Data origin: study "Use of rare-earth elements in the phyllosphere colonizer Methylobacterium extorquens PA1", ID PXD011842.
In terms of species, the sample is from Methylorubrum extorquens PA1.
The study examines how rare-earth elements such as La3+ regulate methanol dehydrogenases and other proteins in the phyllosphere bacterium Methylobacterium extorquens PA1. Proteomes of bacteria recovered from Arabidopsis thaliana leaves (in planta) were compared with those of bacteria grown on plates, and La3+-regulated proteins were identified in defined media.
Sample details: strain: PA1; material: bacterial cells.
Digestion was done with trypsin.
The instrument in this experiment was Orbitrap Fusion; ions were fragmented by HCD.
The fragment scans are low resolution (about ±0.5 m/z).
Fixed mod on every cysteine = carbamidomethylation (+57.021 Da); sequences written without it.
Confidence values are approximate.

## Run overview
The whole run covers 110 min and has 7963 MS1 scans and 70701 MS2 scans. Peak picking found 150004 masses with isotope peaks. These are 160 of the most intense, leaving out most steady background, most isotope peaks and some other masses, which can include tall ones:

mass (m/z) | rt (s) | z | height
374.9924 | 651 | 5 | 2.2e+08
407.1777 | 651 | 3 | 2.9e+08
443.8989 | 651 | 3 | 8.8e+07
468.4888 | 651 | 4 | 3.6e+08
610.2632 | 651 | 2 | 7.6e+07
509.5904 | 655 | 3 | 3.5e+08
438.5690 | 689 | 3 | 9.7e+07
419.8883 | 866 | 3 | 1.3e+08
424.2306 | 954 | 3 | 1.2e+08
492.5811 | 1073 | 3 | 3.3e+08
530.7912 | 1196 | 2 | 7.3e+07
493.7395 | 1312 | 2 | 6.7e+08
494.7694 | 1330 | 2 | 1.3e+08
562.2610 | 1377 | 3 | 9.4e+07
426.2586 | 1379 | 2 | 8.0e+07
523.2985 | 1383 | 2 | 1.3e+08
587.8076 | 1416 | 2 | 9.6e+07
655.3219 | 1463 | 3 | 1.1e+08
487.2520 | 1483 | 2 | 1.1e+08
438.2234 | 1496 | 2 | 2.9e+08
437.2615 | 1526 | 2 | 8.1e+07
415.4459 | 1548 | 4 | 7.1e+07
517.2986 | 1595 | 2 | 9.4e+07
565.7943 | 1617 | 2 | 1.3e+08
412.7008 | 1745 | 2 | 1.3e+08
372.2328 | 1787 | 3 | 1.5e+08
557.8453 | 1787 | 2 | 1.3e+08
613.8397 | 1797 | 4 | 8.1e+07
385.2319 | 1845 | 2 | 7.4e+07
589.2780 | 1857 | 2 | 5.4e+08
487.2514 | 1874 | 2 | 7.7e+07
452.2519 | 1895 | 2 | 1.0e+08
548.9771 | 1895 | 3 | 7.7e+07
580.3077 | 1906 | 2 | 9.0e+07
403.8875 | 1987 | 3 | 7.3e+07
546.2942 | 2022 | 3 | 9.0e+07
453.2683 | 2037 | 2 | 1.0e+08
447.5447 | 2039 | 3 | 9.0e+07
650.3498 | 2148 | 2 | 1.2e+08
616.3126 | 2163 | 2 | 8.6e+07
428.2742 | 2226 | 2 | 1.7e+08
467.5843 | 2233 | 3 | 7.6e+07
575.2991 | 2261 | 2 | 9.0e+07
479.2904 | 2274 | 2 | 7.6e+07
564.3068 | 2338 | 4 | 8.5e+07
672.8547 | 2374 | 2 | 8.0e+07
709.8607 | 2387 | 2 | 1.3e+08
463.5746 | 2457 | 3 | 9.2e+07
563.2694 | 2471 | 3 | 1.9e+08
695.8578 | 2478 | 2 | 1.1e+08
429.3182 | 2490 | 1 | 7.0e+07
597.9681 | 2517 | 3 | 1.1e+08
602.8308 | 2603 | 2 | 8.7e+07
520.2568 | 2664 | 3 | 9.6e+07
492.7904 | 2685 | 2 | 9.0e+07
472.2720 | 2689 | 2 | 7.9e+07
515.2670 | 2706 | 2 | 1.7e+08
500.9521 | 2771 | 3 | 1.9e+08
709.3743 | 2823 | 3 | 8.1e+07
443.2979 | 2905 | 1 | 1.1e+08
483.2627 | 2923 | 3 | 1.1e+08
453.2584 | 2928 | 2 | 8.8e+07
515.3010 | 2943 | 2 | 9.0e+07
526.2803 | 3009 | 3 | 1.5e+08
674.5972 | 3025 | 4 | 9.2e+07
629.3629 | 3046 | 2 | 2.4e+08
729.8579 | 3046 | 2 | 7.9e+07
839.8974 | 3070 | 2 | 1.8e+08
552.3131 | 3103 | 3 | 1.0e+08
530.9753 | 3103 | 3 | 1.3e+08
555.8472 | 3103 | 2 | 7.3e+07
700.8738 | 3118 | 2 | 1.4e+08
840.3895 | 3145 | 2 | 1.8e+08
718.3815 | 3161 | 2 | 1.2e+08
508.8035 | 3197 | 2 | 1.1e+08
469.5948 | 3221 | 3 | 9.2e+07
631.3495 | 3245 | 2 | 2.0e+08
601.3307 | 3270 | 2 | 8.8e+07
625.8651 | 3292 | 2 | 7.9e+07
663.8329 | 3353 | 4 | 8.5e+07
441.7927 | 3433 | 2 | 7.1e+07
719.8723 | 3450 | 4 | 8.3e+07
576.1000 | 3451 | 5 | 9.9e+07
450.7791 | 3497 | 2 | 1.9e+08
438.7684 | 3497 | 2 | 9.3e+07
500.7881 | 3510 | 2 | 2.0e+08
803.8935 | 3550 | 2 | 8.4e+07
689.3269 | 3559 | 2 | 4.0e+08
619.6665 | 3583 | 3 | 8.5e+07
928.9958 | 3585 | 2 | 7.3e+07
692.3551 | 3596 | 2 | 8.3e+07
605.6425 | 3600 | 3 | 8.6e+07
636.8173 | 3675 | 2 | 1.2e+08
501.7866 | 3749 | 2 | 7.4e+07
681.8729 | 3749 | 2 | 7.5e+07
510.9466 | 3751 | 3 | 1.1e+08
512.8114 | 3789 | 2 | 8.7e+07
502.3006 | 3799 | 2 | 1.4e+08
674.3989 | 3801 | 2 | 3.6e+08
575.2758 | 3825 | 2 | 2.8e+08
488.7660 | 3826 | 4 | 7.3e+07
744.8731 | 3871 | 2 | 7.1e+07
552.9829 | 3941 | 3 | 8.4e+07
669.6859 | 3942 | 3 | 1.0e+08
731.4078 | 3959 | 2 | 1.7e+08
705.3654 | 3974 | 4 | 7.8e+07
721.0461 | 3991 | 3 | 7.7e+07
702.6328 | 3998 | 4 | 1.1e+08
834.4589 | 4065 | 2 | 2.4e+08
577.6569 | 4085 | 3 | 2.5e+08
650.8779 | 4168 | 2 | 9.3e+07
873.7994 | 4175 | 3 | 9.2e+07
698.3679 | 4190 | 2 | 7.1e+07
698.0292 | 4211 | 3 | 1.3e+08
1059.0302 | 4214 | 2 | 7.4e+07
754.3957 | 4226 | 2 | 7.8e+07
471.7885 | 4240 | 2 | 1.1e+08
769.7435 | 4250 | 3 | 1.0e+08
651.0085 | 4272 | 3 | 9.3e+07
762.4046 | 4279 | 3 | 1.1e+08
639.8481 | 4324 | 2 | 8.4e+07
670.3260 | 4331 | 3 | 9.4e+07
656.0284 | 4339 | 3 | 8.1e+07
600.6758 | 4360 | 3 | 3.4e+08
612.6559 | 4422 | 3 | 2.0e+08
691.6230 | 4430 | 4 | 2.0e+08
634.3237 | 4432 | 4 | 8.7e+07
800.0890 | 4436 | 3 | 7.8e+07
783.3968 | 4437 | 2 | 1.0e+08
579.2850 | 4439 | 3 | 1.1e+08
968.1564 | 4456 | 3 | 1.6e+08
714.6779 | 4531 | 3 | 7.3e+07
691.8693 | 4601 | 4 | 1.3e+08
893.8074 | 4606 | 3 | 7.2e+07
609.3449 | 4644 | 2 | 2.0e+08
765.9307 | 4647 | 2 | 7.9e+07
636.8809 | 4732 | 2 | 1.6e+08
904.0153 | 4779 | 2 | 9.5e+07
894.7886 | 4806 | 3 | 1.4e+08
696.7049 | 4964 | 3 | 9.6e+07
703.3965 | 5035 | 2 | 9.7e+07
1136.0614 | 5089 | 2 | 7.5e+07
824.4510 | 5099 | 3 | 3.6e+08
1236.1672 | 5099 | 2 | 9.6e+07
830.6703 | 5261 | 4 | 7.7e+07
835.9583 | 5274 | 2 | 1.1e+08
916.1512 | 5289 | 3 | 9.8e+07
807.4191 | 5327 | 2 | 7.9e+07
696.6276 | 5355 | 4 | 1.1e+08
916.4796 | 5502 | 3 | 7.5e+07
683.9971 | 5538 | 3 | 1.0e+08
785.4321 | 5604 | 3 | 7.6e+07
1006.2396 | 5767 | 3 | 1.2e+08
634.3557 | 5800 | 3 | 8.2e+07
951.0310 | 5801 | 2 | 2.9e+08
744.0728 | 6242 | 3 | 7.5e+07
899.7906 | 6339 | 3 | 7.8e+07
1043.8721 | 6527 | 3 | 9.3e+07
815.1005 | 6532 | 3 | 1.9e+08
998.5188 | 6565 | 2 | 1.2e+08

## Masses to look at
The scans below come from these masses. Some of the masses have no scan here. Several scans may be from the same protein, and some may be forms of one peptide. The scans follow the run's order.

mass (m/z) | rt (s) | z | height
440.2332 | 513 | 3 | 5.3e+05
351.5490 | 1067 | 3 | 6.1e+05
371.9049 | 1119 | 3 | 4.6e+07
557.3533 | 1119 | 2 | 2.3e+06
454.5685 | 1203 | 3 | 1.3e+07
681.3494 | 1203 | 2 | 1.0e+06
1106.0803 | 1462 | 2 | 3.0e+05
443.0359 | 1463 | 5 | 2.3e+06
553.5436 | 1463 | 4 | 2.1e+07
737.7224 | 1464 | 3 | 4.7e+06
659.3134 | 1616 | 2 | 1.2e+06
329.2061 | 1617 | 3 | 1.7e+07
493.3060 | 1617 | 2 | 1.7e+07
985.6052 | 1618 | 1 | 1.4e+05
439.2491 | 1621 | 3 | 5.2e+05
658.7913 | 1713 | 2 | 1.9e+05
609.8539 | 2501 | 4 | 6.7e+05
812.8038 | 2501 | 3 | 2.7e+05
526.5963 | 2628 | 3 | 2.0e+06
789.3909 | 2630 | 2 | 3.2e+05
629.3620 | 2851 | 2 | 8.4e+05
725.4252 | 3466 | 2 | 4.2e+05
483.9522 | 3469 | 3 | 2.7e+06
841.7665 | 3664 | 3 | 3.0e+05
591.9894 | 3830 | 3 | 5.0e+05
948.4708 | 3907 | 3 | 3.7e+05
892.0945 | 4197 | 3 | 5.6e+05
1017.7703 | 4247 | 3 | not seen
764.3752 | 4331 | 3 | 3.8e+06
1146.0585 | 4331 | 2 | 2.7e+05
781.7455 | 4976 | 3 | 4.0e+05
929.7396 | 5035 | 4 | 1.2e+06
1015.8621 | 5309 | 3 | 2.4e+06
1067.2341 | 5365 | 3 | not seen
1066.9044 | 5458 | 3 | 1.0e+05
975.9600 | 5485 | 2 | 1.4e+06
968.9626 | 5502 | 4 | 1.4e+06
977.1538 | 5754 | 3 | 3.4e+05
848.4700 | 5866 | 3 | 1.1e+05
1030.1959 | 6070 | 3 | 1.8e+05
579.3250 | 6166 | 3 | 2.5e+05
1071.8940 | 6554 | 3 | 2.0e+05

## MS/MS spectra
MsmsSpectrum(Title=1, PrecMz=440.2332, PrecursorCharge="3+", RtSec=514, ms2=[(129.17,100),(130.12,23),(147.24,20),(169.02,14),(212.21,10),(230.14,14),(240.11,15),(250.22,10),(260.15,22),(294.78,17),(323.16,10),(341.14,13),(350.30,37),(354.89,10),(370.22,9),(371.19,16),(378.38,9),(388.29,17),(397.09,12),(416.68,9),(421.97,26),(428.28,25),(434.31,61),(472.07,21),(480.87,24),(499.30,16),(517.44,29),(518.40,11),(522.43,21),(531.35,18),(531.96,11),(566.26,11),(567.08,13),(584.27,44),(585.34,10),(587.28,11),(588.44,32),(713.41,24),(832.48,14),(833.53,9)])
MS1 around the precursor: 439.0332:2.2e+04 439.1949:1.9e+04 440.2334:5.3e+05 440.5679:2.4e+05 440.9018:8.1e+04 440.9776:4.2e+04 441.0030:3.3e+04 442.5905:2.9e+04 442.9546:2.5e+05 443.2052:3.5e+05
Possible sequences:
#1 EGATKDEAEKLK - 0.99
Fragment matches: y1-H2O at 129.17, y1 at 147.24, b2-H2O at 169.02, a3 at 230.14, b3-H2O or y6+++ at 240.11, y2 at 260.15, y5++ at 294.78, b4-H2O at 341.14, y6-H2O++ at 350.30, y9+++ at 354.89, y10+++ at 378.38, y3 at 388.29, y7++ at 416.68, prec-H2O+++ at 434.31, y8++ at 480.87, y4-H2O at 499.30, y4 at 517.44, y4 isotope at 518.40, y9++ at 531.35, y10++ at 567.08, b6-H2O at 584.27, b6-H2O isotope at 585.34, y5 at 588.44, y7 at 832.48, y7 isotope at 833.53

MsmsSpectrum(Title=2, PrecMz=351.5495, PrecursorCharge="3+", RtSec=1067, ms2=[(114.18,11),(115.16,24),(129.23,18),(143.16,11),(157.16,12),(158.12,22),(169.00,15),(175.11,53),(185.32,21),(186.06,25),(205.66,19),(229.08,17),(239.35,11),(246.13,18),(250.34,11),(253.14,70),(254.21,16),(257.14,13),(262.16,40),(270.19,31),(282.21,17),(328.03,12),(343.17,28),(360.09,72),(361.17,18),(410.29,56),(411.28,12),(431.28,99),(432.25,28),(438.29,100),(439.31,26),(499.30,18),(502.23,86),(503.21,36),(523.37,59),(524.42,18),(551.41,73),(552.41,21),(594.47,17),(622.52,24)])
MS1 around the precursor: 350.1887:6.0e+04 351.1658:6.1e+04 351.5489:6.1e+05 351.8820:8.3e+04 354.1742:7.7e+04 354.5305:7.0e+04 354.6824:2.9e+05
Possible sequences:
#1 LRPALAANAR - 0.99
Fragment matches: y1-NH3 at 158.12, y1 at 175.11, y2-NH3 at 229.08, y2 at 246.13, b2-NH3 at 253.14, b2 at 270.19, y3-NH3 at 343.17, y3 at 360.09, y3 isotope at 361.17, y4 at 431.28, y4 isotope at 432.25, b4 at 438.29, b4 isotope at 439.31, y5 at 502.23, y5 isotope at 503.21, b5 at 551.41, b5 isotope at 552.41, b6 at 622.52

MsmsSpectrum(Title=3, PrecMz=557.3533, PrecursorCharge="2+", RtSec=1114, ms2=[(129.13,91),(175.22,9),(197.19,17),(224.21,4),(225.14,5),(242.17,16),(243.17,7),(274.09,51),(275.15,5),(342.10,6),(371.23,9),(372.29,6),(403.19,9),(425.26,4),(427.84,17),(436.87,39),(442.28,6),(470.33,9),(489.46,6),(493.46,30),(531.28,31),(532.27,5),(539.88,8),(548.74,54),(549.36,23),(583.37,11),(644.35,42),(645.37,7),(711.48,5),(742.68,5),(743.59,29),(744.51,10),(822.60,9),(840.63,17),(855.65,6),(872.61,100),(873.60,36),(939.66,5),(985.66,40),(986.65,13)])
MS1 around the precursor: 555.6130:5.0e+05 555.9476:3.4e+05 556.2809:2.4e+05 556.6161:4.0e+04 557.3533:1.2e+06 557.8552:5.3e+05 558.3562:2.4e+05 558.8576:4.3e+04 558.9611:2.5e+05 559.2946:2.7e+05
Possible sequences:
#1 KIEVIKEVR - 0.99
Fragment matches: y1 at 175.22, b2-H2O at 224.21, b2-NH3 at 225.14, b2 at 242.17, y2 at 274.09, b3 at 371.23, y3 at 403.19, y7-H2O++ at 427.84, y7++ at 436.87, a4 at 442.28, b4 at 470.33, y8++ at 493.46, y4 at 531.28, y4 isotope at 532.27, prec-H2O++ at 548.74, b5 at 583.37, y5 at 644.35, y5 isotope at 645.37, b6 at 711.48, y6 at 743.59, y6 isotope at 744.51, b7-H2O at 822.60, b7 at 840.63, y7-NH3 at 855.65, y7 at 872.61, y7 isotope at 873.60, b8 at 939.66, y8 at 985.66, y8 isotope at 986.65

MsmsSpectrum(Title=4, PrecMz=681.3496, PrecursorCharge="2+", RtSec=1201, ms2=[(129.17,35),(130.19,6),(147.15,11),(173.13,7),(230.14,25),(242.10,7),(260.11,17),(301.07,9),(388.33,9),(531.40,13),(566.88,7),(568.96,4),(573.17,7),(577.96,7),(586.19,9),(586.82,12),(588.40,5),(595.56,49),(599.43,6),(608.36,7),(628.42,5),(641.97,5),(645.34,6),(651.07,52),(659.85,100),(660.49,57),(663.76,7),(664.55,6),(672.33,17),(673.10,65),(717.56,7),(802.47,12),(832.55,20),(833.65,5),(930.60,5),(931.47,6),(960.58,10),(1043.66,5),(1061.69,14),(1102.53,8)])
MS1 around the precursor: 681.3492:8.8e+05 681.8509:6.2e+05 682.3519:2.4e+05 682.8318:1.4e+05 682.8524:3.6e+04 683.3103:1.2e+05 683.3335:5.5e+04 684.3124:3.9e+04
Compared with scan 1, this peptide measures about 43.01 Da heavier. Shared peaks include that scan's y1, y2, y3, y5, y7, y9++ and y10++.
Possible sequences:
#1 [Carbamyl]-EGATKDEAEKLK - 0.85
Fragment matches: y1-H2O at 129.17, y1 at 147.15, b1 at 173.13, b2 at 230.14, y2 at 260.11, b3 at 301.07, y3 at 388.33, y9++ at 531.40, y10++ at 566.88, y5 at 588.40, y11++ at 595.56, b11++ at 608.36, b6-NH3 at 628.42, b6 at 645.34, prec-H2O++ at 672.33, y6 at 717.56, y7 at 832.55, y7 isotope at 833.65, y8 at 960.58, y9-H2O at 1043.66, y9 at 1061.69, b10 at 1102.53

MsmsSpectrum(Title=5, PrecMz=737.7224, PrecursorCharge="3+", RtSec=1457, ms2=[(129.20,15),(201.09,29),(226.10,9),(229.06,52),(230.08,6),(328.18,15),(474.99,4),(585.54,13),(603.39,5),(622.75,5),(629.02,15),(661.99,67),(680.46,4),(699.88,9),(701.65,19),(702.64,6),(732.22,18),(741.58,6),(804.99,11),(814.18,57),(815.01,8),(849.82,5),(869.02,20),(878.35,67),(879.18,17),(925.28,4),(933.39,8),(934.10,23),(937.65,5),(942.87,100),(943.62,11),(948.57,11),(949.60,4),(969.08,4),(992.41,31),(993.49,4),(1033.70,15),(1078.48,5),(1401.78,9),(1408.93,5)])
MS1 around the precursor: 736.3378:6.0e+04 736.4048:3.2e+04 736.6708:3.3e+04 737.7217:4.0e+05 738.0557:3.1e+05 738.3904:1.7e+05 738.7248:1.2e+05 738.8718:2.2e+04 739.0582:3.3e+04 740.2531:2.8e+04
Possible sequences:
#1 DLVEGAPKPVKEGATKDEAEK - 0.90
Fragment matches: y1-H2O at 129.20, a2 at 201.09, b2 at 229.06, b3 at 328.18, y9++ at 474.99, b6 at 585.54, y11++ at 603.39, y18+++ at 629.02, y19+++ at 661.99, y13++ at 701.65, y15-H2O++ at 804.99, y15++ at 814.18, y16++ at 849.82, y17++ at 878.35, y18++ at 942.87, y9 at 948.57, y9 isotope at 949.60, y19++ at 992.41, y13 at 1401.78

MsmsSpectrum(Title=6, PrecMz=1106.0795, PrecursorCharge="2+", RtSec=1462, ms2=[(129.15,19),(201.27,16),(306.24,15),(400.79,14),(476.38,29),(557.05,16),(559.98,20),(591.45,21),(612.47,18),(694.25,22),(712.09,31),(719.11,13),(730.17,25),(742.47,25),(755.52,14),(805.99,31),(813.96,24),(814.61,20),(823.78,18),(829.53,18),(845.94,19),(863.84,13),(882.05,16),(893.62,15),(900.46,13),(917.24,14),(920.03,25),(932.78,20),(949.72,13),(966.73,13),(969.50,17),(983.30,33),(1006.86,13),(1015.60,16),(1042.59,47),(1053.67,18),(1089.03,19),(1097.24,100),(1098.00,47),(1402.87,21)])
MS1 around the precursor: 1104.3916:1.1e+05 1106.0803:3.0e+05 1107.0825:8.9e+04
Possible sequences:
#1 DLVEGAPKPVKEGATKDEAEK - 0.90
Fragment matches: y1-H2O at 129.15, a2 at 201.27, y4 at 476.38, y5 at 591.45, y6 at 719.11, y15++ at 813.96, y19-H2O++ at 983.30, prec-H2O++ at 1097.24

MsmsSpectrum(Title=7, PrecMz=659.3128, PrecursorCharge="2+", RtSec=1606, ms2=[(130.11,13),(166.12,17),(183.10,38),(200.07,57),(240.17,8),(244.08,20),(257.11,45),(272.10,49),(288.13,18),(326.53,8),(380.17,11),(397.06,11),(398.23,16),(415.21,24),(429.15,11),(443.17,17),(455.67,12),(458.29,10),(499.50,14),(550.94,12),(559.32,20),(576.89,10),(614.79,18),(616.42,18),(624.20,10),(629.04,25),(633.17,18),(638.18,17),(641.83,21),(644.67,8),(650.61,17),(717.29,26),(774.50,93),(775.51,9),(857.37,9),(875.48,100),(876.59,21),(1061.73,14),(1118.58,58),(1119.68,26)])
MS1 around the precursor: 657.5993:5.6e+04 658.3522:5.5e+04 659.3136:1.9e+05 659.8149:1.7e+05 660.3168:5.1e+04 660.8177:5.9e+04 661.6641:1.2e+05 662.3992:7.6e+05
Possible sequences:
#1 AQGWTGGTTGEPR - 0.99
Fragment matches: b2-NH3 at 183.10, b2 at 200.07, b3-NH3 at 240.17, b3 at 257.11, y2 at 272.10, a4 at 415.21, b4 at 443.17, y4 at 458.29, y11-H2O++ at 550.94, y5 at 559.32, prec-H2O++ at 650.61, y7 at 717.29, y8 at 774.50, y8 isotope at 775.51, y9-H2O at 857.37, y9 at 875.48, y9 isotope at 876.59, y10 at 1061.73, y11 at 1118.58, y11 isotope at 1119.68

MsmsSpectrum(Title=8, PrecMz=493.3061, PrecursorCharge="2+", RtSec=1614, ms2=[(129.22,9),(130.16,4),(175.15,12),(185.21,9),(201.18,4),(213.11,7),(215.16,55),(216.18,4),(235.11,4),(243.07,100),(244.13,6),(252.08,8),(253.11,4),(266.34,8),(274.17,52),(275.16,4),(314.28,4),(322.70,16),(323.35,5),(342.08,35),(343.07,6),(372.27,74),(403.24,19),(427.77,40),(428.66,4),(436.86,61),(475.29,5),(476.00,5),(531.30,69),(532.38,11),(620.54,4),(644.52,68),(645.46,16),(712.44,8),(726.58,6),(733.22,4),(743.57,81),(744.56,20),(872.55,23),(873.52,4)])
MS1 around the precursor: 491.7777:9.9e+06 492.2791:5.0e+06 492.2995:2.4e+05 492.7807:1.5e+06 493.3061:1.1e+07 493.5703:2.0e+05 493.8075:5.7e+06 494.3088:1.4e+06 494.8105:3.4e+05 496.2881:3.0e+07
Compared with scan 3, this peptide measures about 128.09 Da lighter. Shared peaks include scan 3's y1, y2, y3, y4, y5, y6, y7 and y7++. Shifted by that mass: scan 3's b3 to 243.07 (b2 here), b4 to 342.08 (b3 here), b7 to 712.44 (b6 here).
Possible sequences:
#1 IEVIKEVR - 0.99
Fragment matches: y1 at 175.15, a2 at 215.16, b2 at 243.07, y4++ at 266.34, y2 at 274.17, a3 at 314.28, y5++ at 322.70, b3 at 342.08, y6++ at 372.27, y3 at 403.24, y7++ at 436.86, y4 at 531.30, y4 isotope at 532.38, y5 at 644.52, y5 isotope at 645.46, b6 at 712.44, y6-NH3 at 726.58, y6 at 743.57, y6 isotope at 744.56, y7 at 872.55, y7 isotope at 873.52

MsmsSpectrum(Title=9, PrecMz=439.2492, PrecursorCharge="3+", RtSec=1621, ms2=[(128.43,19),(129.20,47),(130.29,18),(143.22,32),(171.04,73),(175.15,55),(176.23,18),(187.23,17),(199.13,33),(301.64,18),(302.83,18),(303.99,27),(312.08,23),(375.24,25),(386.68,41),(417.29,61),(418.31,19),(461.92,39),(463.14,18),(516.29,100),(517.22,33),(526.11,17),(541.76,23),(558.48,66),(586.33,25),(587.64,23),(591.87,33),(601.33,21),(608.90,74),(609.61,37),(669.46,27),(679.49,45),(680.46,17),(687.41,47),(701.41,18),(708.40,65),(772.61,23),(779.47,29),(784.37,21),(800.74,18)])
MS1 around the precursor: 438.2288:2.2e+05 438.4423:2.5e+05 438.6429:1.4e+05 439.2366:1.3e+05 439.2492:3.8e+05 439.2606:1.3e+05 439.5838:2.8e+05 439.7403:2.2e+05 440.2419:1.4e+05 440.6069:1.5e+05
Possible sequences:
#1 VTGRGDTIVIER - 0.99
Fragment matches: y1 at 175.15, y3 at 417.29, y3 isotope at 418.31, y4 at 516.29, y4 isotope at 517.22, y10++ at 558.48, b6 at 586.33, y11++ at 608.90, b7 at 687.41

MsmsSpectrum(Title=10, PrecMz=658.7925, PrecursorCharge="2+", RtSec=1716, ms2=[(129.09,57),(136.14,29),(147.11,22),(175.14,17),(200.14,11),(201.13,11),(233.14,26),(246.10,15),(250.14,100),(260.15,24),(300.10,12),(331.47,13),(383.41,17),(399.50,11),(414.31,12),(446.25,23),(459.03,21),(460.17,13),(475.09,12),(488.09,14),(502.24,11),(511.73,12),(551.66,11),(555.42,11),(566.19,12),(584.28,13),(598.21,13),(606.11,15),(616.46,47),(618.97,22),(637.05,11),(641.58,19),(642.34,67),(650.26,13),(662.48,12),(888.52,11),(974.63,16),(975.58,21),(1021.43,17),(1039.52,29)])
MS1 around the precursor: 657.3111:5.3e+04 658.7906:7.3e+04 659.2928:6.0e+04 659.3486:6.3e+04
Possible sequences: no peptide assigned

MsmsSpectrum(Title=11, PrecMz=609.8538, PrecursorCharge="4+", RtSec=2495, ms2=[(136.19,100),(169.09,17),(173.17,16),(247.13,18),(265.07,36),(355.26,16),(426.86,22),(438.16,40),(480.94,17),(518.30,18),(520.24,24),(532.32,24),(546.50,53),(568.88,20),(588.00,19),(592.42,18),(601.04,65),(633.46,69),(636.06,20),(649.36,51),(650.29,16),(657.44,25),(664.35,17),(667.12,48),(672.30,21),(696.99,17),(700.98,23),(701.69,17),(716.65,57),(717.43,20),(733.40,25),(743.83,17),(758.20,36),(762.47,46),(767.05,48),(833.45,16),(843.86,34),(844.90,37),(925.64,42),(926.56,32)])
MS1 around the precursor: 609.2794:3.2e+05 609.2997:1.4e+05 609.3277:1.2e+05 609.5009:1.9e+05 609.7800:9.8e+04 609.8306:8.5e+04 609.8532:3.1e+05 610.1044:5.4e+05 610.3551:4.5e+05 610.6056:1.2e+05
Possible sequences:
#1 LSGPASADARLTGSLLKPAVTAALR - 0.90
Fragment matches: a2 at 173.17, b4 at 355.26, b11++ or y10++ at 520.24, y13++ at 649.36

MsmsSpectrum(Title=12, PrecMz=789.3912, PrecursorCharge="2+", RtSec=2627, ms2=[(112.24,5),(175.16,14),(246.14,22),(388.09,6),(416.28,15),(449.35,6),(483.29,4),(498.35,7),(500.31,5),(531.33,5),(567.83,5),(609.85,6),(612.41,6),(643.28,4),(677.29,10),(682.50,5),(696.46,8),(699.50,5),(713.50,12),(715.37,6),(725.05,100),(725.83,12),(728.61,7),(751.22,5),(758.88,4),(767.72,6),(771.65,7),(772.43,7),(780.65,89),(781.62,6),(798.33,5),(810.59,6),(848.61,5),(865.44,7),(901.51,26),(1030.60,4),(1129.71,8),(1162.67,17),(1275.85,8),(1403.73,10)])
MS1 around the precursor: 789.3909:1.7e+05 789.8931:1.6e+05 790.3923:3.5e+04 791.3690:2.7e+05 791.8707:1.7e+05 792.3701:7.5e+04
Possible sequences:
#1 EYRVEGMPAEIQR - 0.99
Fragment matches: y1 at 175.16, y3 at 416.28, b3 at 449.35, b4-NH3 at 531.33, b5 at 677.29, y6-NH3 at 696.46, y6 at 713.50, y12++ at 725.05, prec-H2O++ at 780.65, b7 at 865.44, y8 at 901.51, y9 at 1030.60, y10 at 1129.71, b10 at 1162.67, b11 at 1275.85, b12 at 1403.73

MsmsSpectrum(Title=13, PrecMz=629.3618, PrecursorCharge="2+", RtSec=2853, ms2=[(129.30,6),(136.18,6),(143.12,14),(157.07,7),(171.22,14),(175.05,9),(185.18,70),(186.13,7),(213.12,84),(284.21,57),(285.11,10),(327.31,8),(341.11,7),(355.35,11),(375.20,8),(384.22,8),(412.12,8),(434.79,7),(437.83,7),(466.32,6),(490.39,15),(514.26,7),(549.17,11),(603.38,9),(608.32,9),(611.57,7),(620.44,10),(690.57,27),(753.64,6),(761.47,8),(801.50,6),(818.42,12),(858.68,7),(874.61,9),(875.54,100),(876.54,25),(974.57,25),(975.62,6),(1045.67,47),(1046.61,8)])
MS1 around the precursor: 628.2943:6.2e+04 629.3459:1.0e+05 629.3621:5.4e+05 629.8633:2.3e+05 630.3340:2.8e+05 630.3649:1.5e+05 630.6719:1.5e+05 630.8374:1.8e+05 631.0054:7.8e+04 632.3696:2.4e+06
Possible sequences:
#1 LVAVGQSIDTVR - 0.99
Fragment matches: y1-H2O at 157.07, y1 at 175.05, a2 at 185.18, b2 at 213.12, b3 at 284.21, a4 at 355.35, y3 at 375.20, y4 at 490.39, y5 at 603.38, prec-H2O++ at 620.44, y6 at 690.57, y7-NH3 at 801.50, y7 at 818.42, y8 at 875.54, y8 isotope at 876.54, y9 at 974.57, y9 isotope at 975.62, y10 at 1045.67, y10 isotope at 1046.61

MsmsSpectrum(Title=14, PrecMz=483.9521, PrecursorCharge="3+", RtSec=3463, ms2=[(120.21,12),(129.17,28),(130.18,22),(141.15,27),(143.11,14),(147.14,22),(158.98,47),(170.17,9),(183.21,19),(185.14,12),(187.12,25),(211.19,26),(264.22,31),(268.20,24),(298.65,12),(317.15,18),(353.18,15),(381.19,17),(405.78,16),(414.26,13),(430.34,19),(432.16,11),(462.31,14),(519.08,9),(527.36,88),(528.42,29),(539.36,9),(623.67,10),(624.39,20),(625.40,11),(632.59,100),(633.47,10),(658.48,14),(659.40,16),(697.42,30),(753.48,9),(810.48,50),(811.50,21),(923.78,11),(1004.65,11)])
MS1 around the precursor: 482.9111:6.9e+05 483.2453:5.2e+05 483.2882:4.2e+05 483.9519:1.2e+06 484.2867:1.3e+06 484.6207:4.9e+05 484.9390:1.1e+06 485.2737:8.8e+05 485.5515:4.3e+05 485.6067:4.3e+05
Possible sequences:
#1 GEARPLEGLPLGIK - 0.99
Fragment matches: y1-H2O at 129.17, y1 at 147.14, a2 or y3++ at 158.98, b2 at 187.12, y5++ at 264.22, y3 at 317.15, b8++ at 405.78, b4 at 414.26, y4 at 430.34, b9++ at 462.31, y10++ at 519.08, y5 at 527.36, y5 isotope at 528.42, b6 at 624.39, y12++ at 632.59, b7 at 753.48, b8 at 810.48, b8 isotope at 811.50

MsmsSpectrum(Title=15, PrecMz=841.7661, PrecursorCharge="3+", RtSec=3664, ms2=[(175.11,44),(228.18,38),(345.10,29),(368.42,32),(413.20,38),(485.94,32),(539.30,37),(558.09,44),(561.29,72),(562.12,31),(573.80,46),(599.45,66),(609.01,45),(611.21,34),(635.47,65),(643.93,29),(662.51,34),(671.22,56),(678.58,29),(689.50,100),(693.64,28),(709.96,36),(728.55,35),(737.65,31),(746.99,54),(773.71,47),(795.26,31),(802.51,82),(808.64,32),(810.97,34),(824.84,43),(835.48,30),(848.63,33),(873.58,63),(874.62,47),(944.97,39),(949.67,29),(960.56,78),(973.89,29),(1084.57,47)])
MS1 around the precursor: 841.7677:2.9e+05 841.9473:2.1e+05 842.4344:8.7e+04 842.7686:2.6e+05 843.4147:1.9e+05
Possible sequences:
#1 YRTELANLNASASTASALQSEVAR - 0.90
Fragment matches: y1 at 175.11, y2-H2O at 228.18, y3 or y6++ at 345.10, y5 at 561.29, y5 isotope at 562.12, b10++ at 573.80, b12-H2O++ at 643.93, y6 or y14++ at 689.50, b14++ at 746.99, y7 at 802.51, b7 at 848.63, y8 at 873.58, y9 at 960.56, b19-NH3++ at 973.89

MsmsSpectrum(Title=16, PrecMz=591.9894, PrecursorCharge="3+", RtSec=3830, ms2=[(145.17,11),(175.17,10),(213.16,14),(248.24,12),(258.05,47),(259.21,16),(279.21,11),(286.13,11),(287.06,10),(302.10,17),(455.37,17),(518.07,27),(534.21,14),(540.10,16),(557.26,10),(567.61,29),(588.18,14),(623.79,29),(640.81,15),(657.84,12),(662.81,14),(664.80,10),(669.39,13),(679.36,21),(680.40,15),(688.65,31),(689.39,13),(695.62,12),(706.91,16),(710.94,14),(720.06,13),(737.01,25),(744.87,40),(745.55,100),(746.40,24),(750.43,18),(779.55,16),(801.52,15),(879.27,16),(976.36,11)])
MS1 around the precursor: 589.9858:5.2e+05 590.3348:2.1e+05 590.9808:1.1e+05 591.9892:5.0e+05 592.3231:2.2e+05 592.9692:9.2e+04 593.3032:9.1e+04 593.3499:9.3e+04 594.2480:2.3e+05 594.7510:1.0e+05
Possible sequences: no reliable match

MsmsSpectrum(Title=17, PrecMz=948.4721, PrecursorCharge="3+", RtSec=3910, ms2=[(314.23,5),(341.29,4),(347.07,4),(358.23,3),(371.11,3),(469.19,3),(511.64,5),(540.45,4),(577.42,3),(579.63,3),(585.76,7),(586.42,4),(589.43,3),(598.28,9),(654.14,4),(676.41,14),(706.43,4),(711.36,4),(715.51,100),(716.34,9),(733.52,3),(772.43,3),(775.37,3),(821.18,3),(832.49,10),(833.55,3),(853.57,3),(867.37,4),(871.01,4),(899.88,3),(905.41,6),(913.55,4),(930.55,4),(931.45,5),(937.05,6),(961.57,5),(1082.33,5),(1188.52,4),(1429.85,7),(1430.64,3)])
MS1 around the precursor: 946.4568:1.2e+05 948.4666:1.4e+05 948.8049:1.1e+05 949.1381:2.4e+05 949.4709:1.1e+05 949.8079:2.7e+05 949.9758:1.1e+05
Possible sequences:
#1 QLVSAVSNACTGLIPGEGQEGVSGGQTAR - 0.90
Fragment matches: b3 at 341.29, y3 at 347.07, y6 at 589.43, b6 at 598.28, y7 at 676.41, y15-H2O++ at 706.43, y15++ at 715.51, y8 at 775.37, y9 at 832.49, y9 isotope at 833.55, b9-NH3 at 853.57, y10 at 961.57, b12 at 1188.52, y15 at 1429.85

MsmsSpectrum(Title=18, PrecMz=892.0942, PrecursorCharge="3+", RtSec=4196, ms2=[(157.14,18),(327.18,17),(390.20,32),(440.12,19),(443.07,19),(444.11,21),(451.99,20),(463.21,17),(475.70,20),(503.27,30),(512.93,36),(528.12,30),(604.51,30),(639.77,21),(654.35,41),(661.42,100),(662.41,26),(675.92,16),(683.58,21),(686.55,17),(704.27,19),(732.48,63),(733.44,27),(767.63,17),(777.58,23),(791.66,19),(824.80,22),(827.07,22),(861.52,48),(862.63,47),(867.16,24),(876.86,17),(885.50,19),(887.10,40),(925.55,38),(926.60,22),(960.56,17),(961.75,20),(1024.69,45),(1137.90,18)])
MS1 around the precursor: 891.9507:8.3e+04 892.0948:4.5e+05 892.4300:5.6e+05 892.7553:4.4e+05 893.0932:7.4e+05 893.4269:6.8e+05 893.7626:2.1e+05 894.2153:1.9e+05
Possible sequences:
#1 RGETMRPLPGADDWSDDLNYLPR - 0.25
Fragment matches: y1-H2O at 157.14, b4 at 444.11, y8++ at 503.27, y10++ at 639.77

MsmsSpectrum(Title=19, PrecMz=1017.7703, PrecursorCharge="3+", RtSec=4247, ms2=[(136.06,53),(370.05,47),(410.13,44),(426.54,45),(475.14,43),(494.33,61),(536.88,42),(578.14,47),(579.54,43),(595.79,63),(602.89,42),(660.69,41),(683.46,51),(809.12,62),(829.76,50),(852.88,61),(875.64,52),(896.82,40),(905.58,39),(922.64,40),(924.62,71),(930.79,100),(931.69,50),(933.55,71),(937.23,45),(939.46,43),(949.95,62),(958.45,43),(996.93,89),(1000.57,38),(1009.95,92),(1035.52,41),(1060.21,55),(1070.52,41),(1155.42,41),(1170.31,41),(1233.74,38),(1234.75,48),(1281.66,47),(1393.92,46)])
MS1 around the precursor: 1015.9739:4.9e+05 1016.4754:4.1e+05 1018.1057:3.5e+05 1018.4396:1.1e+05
Possible sequences:
#1 GGADEMCQALCPGTEAVAYSMPHGDDALK - 0.45
Fragment matches: imm. Y at 136.06, y16++ at 852.88, y19++ at 1009.95, y10 at 1070.52, y11 at 1233.74

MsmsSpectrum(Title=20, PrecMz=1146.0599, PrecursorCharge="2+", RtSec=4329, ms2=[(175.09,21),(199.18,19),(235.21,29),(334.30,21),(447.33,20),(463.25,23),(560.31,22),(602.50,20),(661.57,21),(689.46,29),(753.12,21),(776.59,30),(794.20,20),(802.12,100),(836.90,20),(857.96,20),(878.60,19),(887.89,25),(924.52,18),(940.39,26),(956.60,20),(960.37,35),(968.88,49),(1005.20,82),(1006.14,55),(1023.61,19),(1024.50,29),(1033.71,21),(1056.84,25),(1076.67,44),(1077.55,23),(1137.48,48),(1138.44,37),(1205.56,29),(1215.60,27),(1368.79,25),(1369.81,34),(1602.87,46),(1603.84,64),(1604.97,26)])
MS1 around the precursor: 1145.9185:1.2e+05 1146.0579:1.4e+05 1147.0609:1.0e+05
Possible sequences:
#1 ILEGFEPHYESNVSSQLWR - 0.99
Fragment matches: y1 at 175.09, a2 at 199.18, b5 at 560.31, y4 at 602.50, a6 at 661.57, b6 or y5 at 689.46, y6 at 776.59, y13++ or b14++ at 802.12, y15++ at 940.39, y16++ at 968.88, y9 at 1076.67, y9 isotope at 1077.55, prec-H2O++ at 1137.48, y10 at 1205.56, b10 at 1215.60, y11 at 1368.79, y13 at 1602.87

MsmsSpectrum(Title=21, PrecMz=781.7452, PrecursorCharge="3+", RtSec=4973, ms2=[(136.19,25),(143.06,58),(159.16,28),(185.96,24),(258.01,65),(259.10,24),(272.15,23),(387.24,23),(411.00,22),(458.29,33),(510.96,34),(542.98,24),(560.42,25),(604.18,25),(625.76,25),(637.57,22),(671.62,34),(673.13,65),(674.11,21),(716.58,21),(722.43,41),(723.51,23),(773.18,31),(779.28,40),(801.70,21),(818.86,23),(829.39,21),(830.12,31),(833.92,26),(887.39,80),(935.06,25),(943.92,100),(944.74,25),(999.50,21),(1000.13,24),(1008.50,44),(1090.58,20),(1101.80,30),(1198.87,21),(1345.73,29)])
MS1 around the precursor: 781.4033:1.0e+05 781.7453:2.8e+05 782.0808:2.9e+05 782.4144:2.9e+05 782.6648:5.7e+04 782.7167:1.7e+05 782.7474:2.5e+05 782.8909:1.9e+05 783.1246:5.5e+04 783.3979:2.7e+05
Possible sequences:
#1 AADAELDTLVFDGSLKGPLSAPR - 0.99
Fragment matches: b2 at 143.06, b3 at 258.01, y2 at 272.15, b5 at 458.29, y13++ at 673.13, y14++ at 722.43, y15++ at 779.28, y16++ at 829.39, y17++ at 887.39, y18++ at 943.92, b10 at 999.50, y19++ at 1008.50

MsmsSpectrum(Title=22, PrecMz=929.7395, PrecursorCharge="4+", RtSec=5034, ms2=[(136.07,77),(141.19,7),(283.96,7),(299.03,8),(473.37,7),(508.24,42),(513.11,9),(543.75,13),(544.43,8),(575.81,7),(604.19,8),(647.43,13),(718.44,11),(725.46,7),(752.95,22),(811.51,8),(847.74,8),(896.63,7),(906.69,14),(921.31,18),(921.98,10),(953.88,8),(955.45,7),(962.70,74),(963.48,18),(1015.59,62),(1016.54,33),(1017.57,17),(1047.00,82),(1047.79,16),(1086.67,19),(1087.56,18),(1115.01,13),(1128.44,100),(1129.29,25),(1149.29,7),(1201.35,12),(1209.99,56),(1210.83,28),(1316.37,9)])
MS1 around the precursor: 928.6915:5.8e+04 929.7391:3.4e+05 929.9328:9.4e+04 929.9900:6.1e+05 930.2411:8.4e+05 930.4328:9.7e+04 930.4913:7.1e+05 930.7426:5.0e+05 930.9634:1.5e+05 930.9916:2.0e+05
Possible sequences:
#1 EAGATIKEISLPHTQYALPAYYIVAPAEASSNLAR - 0.90
Fragment matches: imm. Y at 136.07, y4 at 473.37, y10++ at 508.24, y11++ at 543.75, y6 at 647.43, y7 at 718.44, b9-NH3 at 896.63, b18++ at 962.70, y10 at 1015.59, y10 isotope at 1016.54, b20++ at 1047.00, y11 at 1086.67, b21++ at 1128.44, b22++ at 1209.99

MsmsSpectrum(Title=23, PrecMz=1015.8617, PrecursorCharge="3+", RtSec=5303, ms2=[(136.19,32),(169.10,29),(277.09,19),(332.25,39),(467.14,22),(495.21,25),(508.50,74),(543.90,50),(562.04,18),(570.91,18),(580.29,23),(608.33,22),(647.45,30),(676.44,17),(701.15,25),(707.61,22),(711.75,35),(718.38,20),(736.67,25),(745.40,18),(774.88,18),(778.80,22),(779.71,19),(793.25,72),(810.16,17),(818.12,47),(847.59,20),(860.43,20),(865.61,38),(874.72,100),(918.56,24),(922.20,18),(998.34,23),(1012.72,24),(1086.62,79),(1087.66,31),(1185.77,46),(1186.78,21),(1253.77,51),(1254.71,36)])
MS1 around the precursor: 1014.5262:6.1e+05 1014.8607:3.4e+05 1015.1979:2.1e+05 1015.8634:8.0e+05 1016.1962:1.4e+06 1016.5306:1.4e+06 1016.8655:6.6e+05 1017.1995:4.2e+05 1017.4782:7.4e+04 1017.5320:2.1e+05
Compared with scan 22, this peptide measures about 670.37 Da lighter. The peaks in common include that scan's y6, y7, y10++, y11 and y11++. Shifted by that mass, divided by the ion's charge: that scan's b20++ to 711.75 (b13++ here), b21++ to 793.25 (b14++ here), b22++ to 874.72 (b15++ here).
Possible sequences:
#1 EISLPHTQYALPAYYIVAPAEASSNLAR - 0.90
Fragment matches: imm. Y at 136.19, y10++ at 508.50, y11++ at 543.90, b10-H2O++ at 562.04, b10++ at 570.91, y6 at 647.45, b13++ at 711.75, y7 at 718.38, b14++ at 793.25, y8 at 847.59, b15-H2O++ at 865.61, b15++ at 874.72, y9 at 918.56, b16-H2O++ at 922.20, y11 at 1086.62, y11 isotope at 1087.66, y12 at 1185.77, y12 isotope at 1186.78, b11 or y23++ at 1253.77

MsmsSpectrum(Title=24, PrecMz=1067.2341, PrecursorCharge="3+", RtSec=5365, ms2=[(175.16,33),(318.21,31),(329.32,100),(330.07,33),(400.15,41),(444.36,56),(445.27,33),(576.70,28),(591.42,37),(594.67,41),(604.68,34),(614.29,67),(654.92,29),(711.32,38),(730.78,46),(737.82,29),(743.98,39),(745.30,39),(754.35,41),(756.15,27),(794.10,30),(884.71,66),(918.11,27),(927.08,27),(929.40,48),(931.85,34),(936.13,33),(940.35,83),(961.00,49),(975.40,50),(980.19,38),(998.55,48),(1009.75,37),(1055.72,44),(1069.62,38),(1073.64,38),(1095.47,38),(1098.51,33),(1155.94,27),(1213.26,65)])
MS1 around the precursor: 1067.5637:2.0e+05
Possible sequences:
#1 GAAEGDRVAGPIGGIVGGAVGGAVGGVN[Deamidated]GVLGIDPGR - 0.65
Fragment matches: y1 at 175.16, y3 or b4 at 329.32, y4 at 444.36, b13++ at 576.70, y6 at 614.29, b16++ at 711.32, b10 at 884.71, y22++ at 940.35, y10 at 998.55

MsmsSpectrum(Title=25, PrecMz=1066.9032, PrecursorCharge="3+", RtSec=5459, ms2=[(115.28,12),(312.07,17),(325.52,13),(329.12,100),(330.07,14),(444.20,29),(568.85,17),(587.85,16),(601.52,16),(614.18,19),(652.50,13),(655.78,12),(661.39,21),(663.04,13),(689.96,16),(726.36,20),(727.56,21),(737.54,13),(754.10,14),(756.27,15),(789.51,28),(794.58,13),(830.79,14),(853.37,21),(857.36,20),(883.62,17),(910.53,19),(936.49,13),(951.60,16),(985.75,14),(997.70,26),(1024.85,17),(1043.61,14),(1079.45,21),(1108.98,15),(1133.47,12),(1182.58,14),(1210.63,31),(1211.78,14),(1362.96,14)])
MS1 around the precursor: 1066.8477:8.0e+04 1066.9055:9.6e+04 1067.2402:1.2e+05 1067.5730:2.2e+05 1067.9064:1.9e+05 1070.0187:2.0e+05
Possible sequences:
#1 GAAEGDRVAGPIGGIVGGAVGGAVGGVNGVLGIDPGR - 0.90
Fragment matches: y3-NH3 or b4-NH3 at 312.07, y3 or b4 at 329.12, y4 at 444.20, y6 at 614.18, b15++ at 661.39, y7 at 727.56, b8 at 756.27, b19-H2O++ at 794.58, y9 at 883.62, b23-H2O++ at 936.49, y10 at 997.70, y24++ at 1024.85, b13-H2O at 1133.47, y13 at 1210.63, y13 isotope at 1211.78

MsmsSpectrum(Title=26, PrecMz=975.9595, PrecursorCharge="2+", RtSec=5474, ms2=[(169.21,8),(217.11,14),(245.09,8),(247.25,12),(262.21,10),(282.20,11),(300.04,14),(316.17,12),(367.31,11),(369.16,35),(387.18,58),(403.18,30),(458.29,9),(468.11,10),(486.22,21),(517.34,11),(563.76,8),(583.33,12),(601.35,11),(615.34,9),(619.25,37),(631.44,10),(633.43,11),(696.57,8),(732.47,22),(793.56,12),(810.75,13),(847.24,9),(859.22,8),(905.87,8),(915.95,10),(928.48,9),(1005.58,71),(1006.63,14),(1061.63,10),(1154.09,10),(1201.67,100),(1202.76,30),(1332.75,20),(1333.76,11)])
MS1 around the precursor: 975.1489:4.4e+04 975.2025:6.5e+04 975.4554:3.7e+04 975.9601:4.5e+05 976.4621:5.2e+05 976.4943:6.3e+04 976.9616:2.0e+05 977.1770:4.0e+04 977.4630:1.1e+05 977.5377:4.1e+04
Possible sequences:
#1 DTTSVDMPVPDFEAAISR - 0.90
Fragment matches: b2 at 217.11, y2-NH3 at 245.09, y2 at 262.21, b3-H2O at 300.04, b4-H2O at 387.18, b5-H2O at 486.22, y5 at 517.34, b6-H2O or y11++ at 601.35, b6 at 619.25, b7-H2O at 732.47, y7 at 793.56, y16-H2O++ at 859.22, b9-H2O at 928.48, y9 at 1005.58, y9 isotope at 1006.63, y11 at 1201.67, y11 isotope at 1202.76, y12 at 1332.75, y12 isotope at 1333.76

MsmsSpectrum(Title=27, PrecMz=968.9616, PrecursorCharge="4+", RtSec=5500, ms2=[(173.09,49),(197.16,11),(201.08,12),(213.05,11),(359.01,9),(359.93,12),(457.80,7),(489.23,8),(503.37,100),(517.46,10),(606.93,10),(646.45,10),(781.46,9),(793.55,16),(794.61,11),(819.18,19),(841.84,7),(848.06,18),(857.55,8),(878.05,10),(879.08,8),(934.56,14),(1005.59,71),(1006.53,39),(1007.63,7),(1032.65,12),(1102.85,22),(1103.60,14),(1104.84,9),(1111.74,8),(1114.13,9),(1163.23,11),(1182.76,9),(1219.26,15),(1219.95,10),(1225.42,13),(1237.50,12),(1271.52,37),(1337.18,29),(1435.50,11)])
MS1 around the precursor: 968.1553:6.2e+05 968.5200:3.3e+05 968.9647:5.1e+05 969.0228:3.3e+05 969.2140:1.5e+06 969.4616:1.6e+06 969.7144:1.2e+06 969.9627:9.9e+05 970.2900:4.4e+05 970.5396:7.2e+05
Against scan 26, this peptide measures about 1921.91 Da heavier. Recurring here: that scan's y5, y7 and y9.
Possible sequences:
#1 TVQDCAILLGSMAGHDPRDTTSVDMPVPDFEAAISR - 0.90
Fragment matches: a2 at 173.09, b2 at 201.08, y9++ at 503.37, y5 at 517.46, y6 at 646.45, y7 at 793.55, b24+++ at 848.06, y9 at 1005.59, y9 isotope at 1006.53, y20++ at 1102.85, b21-H2O++ at 1111.74, b24++ at 1271.52

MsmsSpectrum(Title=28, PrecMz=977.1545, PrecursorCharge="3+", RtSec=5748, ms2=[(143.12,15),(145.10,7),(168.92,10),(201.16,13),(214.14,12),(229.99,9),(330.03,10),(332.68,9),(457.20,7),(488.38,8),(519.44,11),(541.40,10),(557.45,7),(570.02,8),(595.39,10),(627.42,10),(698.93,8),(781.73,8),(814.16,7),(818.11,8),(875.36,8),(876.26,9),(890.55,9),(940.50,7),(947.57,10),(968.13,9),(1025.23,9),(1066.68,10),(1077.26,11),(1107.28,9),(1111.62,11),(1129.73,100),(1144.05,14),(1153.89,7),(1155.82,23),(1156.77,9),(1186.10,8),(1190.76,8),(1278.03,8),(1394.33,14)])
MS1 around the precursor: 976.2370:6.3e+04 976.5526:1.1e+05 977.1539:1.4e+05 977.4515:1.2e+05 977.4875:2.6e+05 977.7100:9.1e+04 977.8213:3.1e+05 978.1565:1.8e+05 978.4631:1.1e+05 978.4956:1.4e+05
Possible sequences:
#1 AAAESEIPLISAVGHETDTTLIDFASDR - 0.90
Fragment matches: b2 at 143.12, b3 at 214.14, y9++ at 519.44, b6-H2O or y14+++ at 541.40, y10++ at 570.02, y5 at 595.39, y18++ at 968.13, y21++ at 1129.73, b12 at 1153.89, y22++ at 1186.10, y26++ at 1394.33

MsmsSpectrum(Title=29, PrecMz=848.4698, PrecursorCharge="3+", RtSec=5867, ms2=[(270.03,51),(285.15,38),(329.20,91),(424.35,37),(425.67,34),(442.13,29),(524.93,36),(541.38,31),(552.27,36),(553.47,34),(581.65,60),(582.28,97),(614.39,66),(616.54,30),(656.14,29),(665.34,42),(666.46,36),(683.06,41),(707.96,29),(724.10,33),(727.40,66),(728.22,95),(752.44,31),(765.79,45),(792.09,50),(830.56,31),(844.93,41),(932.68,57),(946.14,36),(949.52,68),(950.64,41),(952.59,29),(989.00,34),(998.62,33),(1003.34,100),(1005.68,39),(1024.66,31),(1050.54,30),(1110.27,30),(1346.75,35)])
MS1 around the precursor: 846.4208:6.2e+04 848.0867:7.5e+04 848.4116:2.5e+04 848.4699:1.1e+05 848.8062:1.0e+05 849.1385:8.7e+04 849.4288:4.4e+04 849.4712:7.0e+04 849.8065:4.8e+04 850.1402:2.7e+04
Possible sequences:
#1 VAGPIGGIVGGAVGGAVGGVN[Deamidated]GVLGIDPGR - 0.80
Fragment matches: y3 at 329.20, y9++ at 442.13, b7 at 552.27, b15++ at 582.28, y6 at 614.39, y14++ at 656.14, b8 at 665.34, b19++ at 724.10, y7 at 727.40, b12 at 949.52, b12 isotope at 950.64, y10 at 998.62, b26++ at 1050.54, y26++ at 1110.27

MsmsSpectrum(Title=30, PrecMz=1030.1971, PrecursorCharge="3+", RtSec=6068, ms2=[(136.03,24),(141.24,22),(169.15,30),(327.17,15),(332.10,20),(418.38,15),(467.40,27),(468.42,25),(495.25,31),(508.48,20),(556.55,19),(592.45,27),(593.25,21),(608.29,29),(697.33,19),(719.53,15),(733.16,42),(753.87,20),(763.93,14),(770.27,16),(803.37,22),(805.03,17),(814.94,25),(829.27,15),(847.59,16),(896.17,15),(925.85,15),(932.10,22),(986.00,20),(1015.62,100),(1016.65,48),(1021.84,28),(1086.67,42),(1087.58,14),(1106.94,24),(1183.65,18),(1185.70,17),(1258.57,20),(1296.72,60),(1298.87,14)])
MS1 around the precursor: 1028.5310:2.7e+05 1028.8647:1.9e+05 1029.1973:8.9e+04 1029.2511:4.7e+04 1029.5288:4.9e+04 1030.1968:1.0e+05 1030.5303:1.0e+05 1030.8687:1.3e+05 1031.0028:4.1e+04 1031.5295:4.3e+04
Possible sequences: unassigned

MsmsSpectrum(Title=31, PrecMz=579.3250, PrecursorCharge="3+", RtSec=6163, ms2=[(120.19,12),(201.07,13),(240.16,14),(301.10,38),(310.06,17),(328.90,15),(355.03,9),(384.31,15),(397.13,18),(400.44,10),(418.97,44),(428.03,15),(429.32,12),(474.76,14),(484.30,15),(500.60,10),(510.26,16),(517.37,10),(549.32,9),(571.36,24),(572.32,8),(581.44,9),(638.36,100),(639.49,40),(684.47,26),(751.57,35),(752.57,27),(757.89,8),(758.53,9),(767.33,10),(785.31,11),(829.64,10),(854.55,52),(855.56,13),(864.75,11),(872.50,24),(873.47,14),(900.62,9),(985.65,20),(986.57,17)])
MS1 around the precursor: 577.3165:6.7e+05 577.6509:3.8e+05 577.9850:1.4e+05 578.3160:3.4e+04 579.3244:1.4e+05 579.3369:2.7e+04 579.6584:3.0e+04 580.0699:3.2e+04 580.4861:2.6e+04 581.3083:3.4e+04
Possible sequences:
#1 DRLDALTSLLGALSYK - 0.99
Fragment matches: y2 at 310.06, y3 at 397.13, b9-H2O++ at 484.30, y4 at 510.26, b5 at 571.36, b5 isotope at 572.32, y5 at 581.44, y6 at 638.36, y6 isotope at 639.49, b6 at 684.47, y7 at 751.57, b7 at 785.31, b8-H2O at 854.55, b8-H2O isotope at 855.56, y8 at 864.75, b8 at 872.50, b8 isotope at 873.47, b9 at 985.65

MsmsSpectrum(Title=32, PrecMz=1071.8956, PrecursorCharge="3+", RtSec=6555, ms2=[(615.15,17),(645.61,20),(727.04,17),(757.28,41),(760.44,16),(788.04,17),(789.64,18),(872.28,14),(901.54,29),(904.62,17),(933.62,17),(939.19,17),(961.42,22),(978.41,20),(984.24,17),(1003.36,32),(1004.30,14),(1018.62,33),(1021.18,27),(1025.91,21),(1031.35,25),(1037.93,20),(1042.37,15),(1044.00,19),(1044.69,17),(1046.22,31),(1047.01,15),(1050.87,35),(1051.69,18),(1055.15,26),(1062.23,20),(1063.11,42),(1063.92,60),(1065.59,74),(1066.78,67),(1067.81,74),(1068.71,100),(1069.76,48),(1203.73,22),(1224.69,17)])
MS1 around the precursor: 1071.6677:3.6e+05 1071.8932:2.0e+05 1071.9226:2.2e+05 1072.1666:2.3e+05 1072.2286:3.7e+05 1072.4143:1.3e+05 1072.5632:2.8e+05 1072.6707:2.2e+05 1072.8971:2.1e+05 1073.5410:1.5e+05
Possible sequences:
#1 AAAGLSAFQALQLAQAVAQLSGGAGGPDVFEAAR - 0.60
Fragment matches: y8 at 904.62, y9 at 961.42, y10 at 1018.62, b23++ at 1063.11, y13 at 1203.73, b13-H2O at 1224.69

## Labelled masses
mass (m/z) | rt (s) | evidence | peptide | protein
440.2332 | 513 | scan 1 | EGATKDEAEKLK | rplL
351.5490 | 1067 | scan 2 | LRPALAANAR | xseA
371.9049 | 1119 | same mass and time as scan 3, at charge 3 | KIEVIKEVR | rplL
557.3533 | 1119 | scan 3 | KIEVIKEVR | rplL
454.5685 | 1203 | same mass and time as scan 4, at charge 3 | [Carbamyl]-EGATKDEAEKLK | rplL
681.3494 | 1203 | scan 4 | [Carbamyl]-EGATKDEAEKLK | rplL
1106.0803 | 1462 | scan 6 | DLVEGAPKPVKEGATKDEAEK | rplL
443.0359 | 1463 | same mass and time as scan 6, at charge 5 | DLVEGAPKPVKEGATKDEAEK | rplL
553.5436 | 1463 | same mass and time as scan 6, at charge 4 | DLVEGAPKPVKEGATKDEAEK | rplL
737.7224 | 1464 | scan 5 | DLVEGAPKPVKEGATKDEAEK | rplL
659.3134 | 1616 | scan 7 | AQGWTGGTTGEPR | General stress protein 17M-like domain-containing protein (A0AAX3WH18)
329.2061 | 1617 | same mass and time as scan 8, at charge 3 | IEVIKEVR | rplL
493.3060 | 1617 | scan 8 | IEVIKEVR | rplL
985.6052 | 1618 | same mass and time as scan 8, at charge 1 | IEVIKEVR | rplL
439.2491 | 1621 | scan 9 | VTGRGDTIVIER | Translocation/assembly module TamB (A0AAX3WBJ2)
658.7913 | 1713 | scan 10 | not assigned | -
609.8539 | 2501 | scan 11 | LSGPASADARLTGSLLKPAVTAALR | Translocation/assembly module TamB (A0AAX3WBJ2)
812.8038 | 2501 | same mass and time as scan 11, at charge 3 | LSGPASADARLTGSLLKPAVTAALR | Translocation/assembly module TamB (A0AAX3WBJ2)
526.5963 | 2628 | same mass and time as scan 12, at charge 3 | EYRVEGMPAEIQR | gatA
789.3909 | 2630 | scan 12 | EYRVEGMPAEIQR | gatA
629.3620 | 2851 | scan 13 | LVAVGQSIDTVR | Translocation/assembly module TamB (A0AAX3WBJ2)
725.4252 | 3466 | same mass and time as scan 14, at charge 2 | GEARPLEGLPLGIK | gatA
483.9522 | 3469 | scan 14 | GEARPLEGLPLGIK | gatA
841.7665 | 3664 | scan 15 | YRTELANLNASASTASALQSEVAR | DUF2865 domain-containing protein (A0AAX3WGM4)
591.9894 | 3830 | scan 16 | not assigned | -
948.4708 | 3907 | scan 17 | QLVSAVSNACTGLIPGEGQEGVSGGQTAR | DUF2865 domain-containing protein (A0AAX3WGM4)
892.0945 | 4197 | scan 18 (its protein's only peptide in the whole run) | RGETMRPLPGADDWSDDLNYLPR (only a guess) | Transglycosylase SLT domain-containing protein (A0AAX3WC59), if the peptide is right (rests on one peptide)
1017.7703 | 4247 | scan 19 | GGADEMCQALCPGTEAVAYSMPHGDDALK (only a guess) | DUF2865 domain-containing protein (A0AAX3WGM4), if the peptide is right
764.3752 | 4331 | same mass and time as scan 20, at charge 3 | ILEGFEPHYESNVSSQLWR | gatA
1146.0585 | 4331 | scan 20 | ILEGFEPHYESNVSSQLWR | gatA
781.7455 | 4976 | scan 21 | AADAELDTLVFDGSLKGPLSAPR | Translocation/assembly module TamB (A0AAX3WBJ2)
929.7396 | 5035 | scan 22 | EAGATIKEISLPHTQYALPAYYIVAPAEASSNLAR | gatA
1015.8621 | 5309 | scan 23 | EISLPHTQYALPAYYIVAPAEASSNLAR | gatA
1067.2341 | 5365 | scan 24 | GAAEGDRVAGPIGGIVGGAVGGAVGGVN[Deamidated]GVLGIDPGR (uncertain) | Uncharacterized protein (A0A1S1P2Z8), if the peptide is right
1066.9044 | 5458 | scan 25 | GAAEGDRVAGPIGGIVGGAVGGAVGGVNGVLGIDPGR | Uncharacterized protein (A0A1S1P2Z8)
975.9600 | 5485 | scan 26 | DTTSVDMPVPDFEAAISR | gatA
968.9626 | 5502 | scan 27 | TVQDCAILLGSMAGHDPRDTTSVDMPVPDFEAAISR | gatA
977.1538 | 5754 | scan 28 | AAAESEIPLISAVGHETDTTLIDFASDR | xseA
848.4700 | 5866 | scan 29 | VAGPIGGIVGGAVGGAVGGVN[Deamidated]GVLGIDPGR (uncertain) | Uncharacterized protein (A0A1S1P2Z8), if the peptide is right
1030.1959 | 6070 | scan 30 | not assigned | -
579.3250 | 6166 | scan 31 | DRLDALTSLLGALSYK | xseA
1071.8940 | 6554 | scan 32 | AAAGLSAFQALQLAQAVAQLSGGAGGPDVFEAAR (uncertain) | Translocation/assembly module TamB (A0AAX3WBJ2), if the peptide is right

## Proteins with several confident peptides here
- Scans 1, 3, 4, 5, 6 and 8: 4 peptides of Large ribosomal subunit protein bL12 (rplL, A9W8N7, Methylorubrum extorquens). These scans cover residues 70-78 and 90-112 of its 125 residues.
- Scans 2, 28 and 31: 3 peptides of Exodeoxyribonuclease 7 large subunit (xseA, A0AAX3WBZ0, Methylorubrum extorquens). These scans cover residues 255-282, 355-364 and 413-428 of its 523 residues.
- Scans 9, 11, 13 and 21: 4 peptides of Translocation/assembly module TamB (KEC54_15540, A0AAX3WBJ2, Methylorubrum extorquens). These scans cover residues 377-399, 624-648, 815-826 and 1091-1102 of its 1463 residues. Scan 32 may belong here too.
- Scans 12, 14, 20, 22, 23, 26 and 27: 7 peptides of Glutamyl-tRNA(Gln) amidotransferase subunit A (gatA, A9W748, Methylorubrum extorquens). These scans cover residues 65-78, 94-112, 223-258, 270-282 and 293-327 of its 493 residues.
- Scans 15 and 17: 2 peptides of DUF2865 domain-containing protein (KEC54_27105, A0AAX3WGM4, Methylorubrum extorquens). These scans cover residues 70-93 and 146-174 of its 366 residues. Scan 19 may belong here too.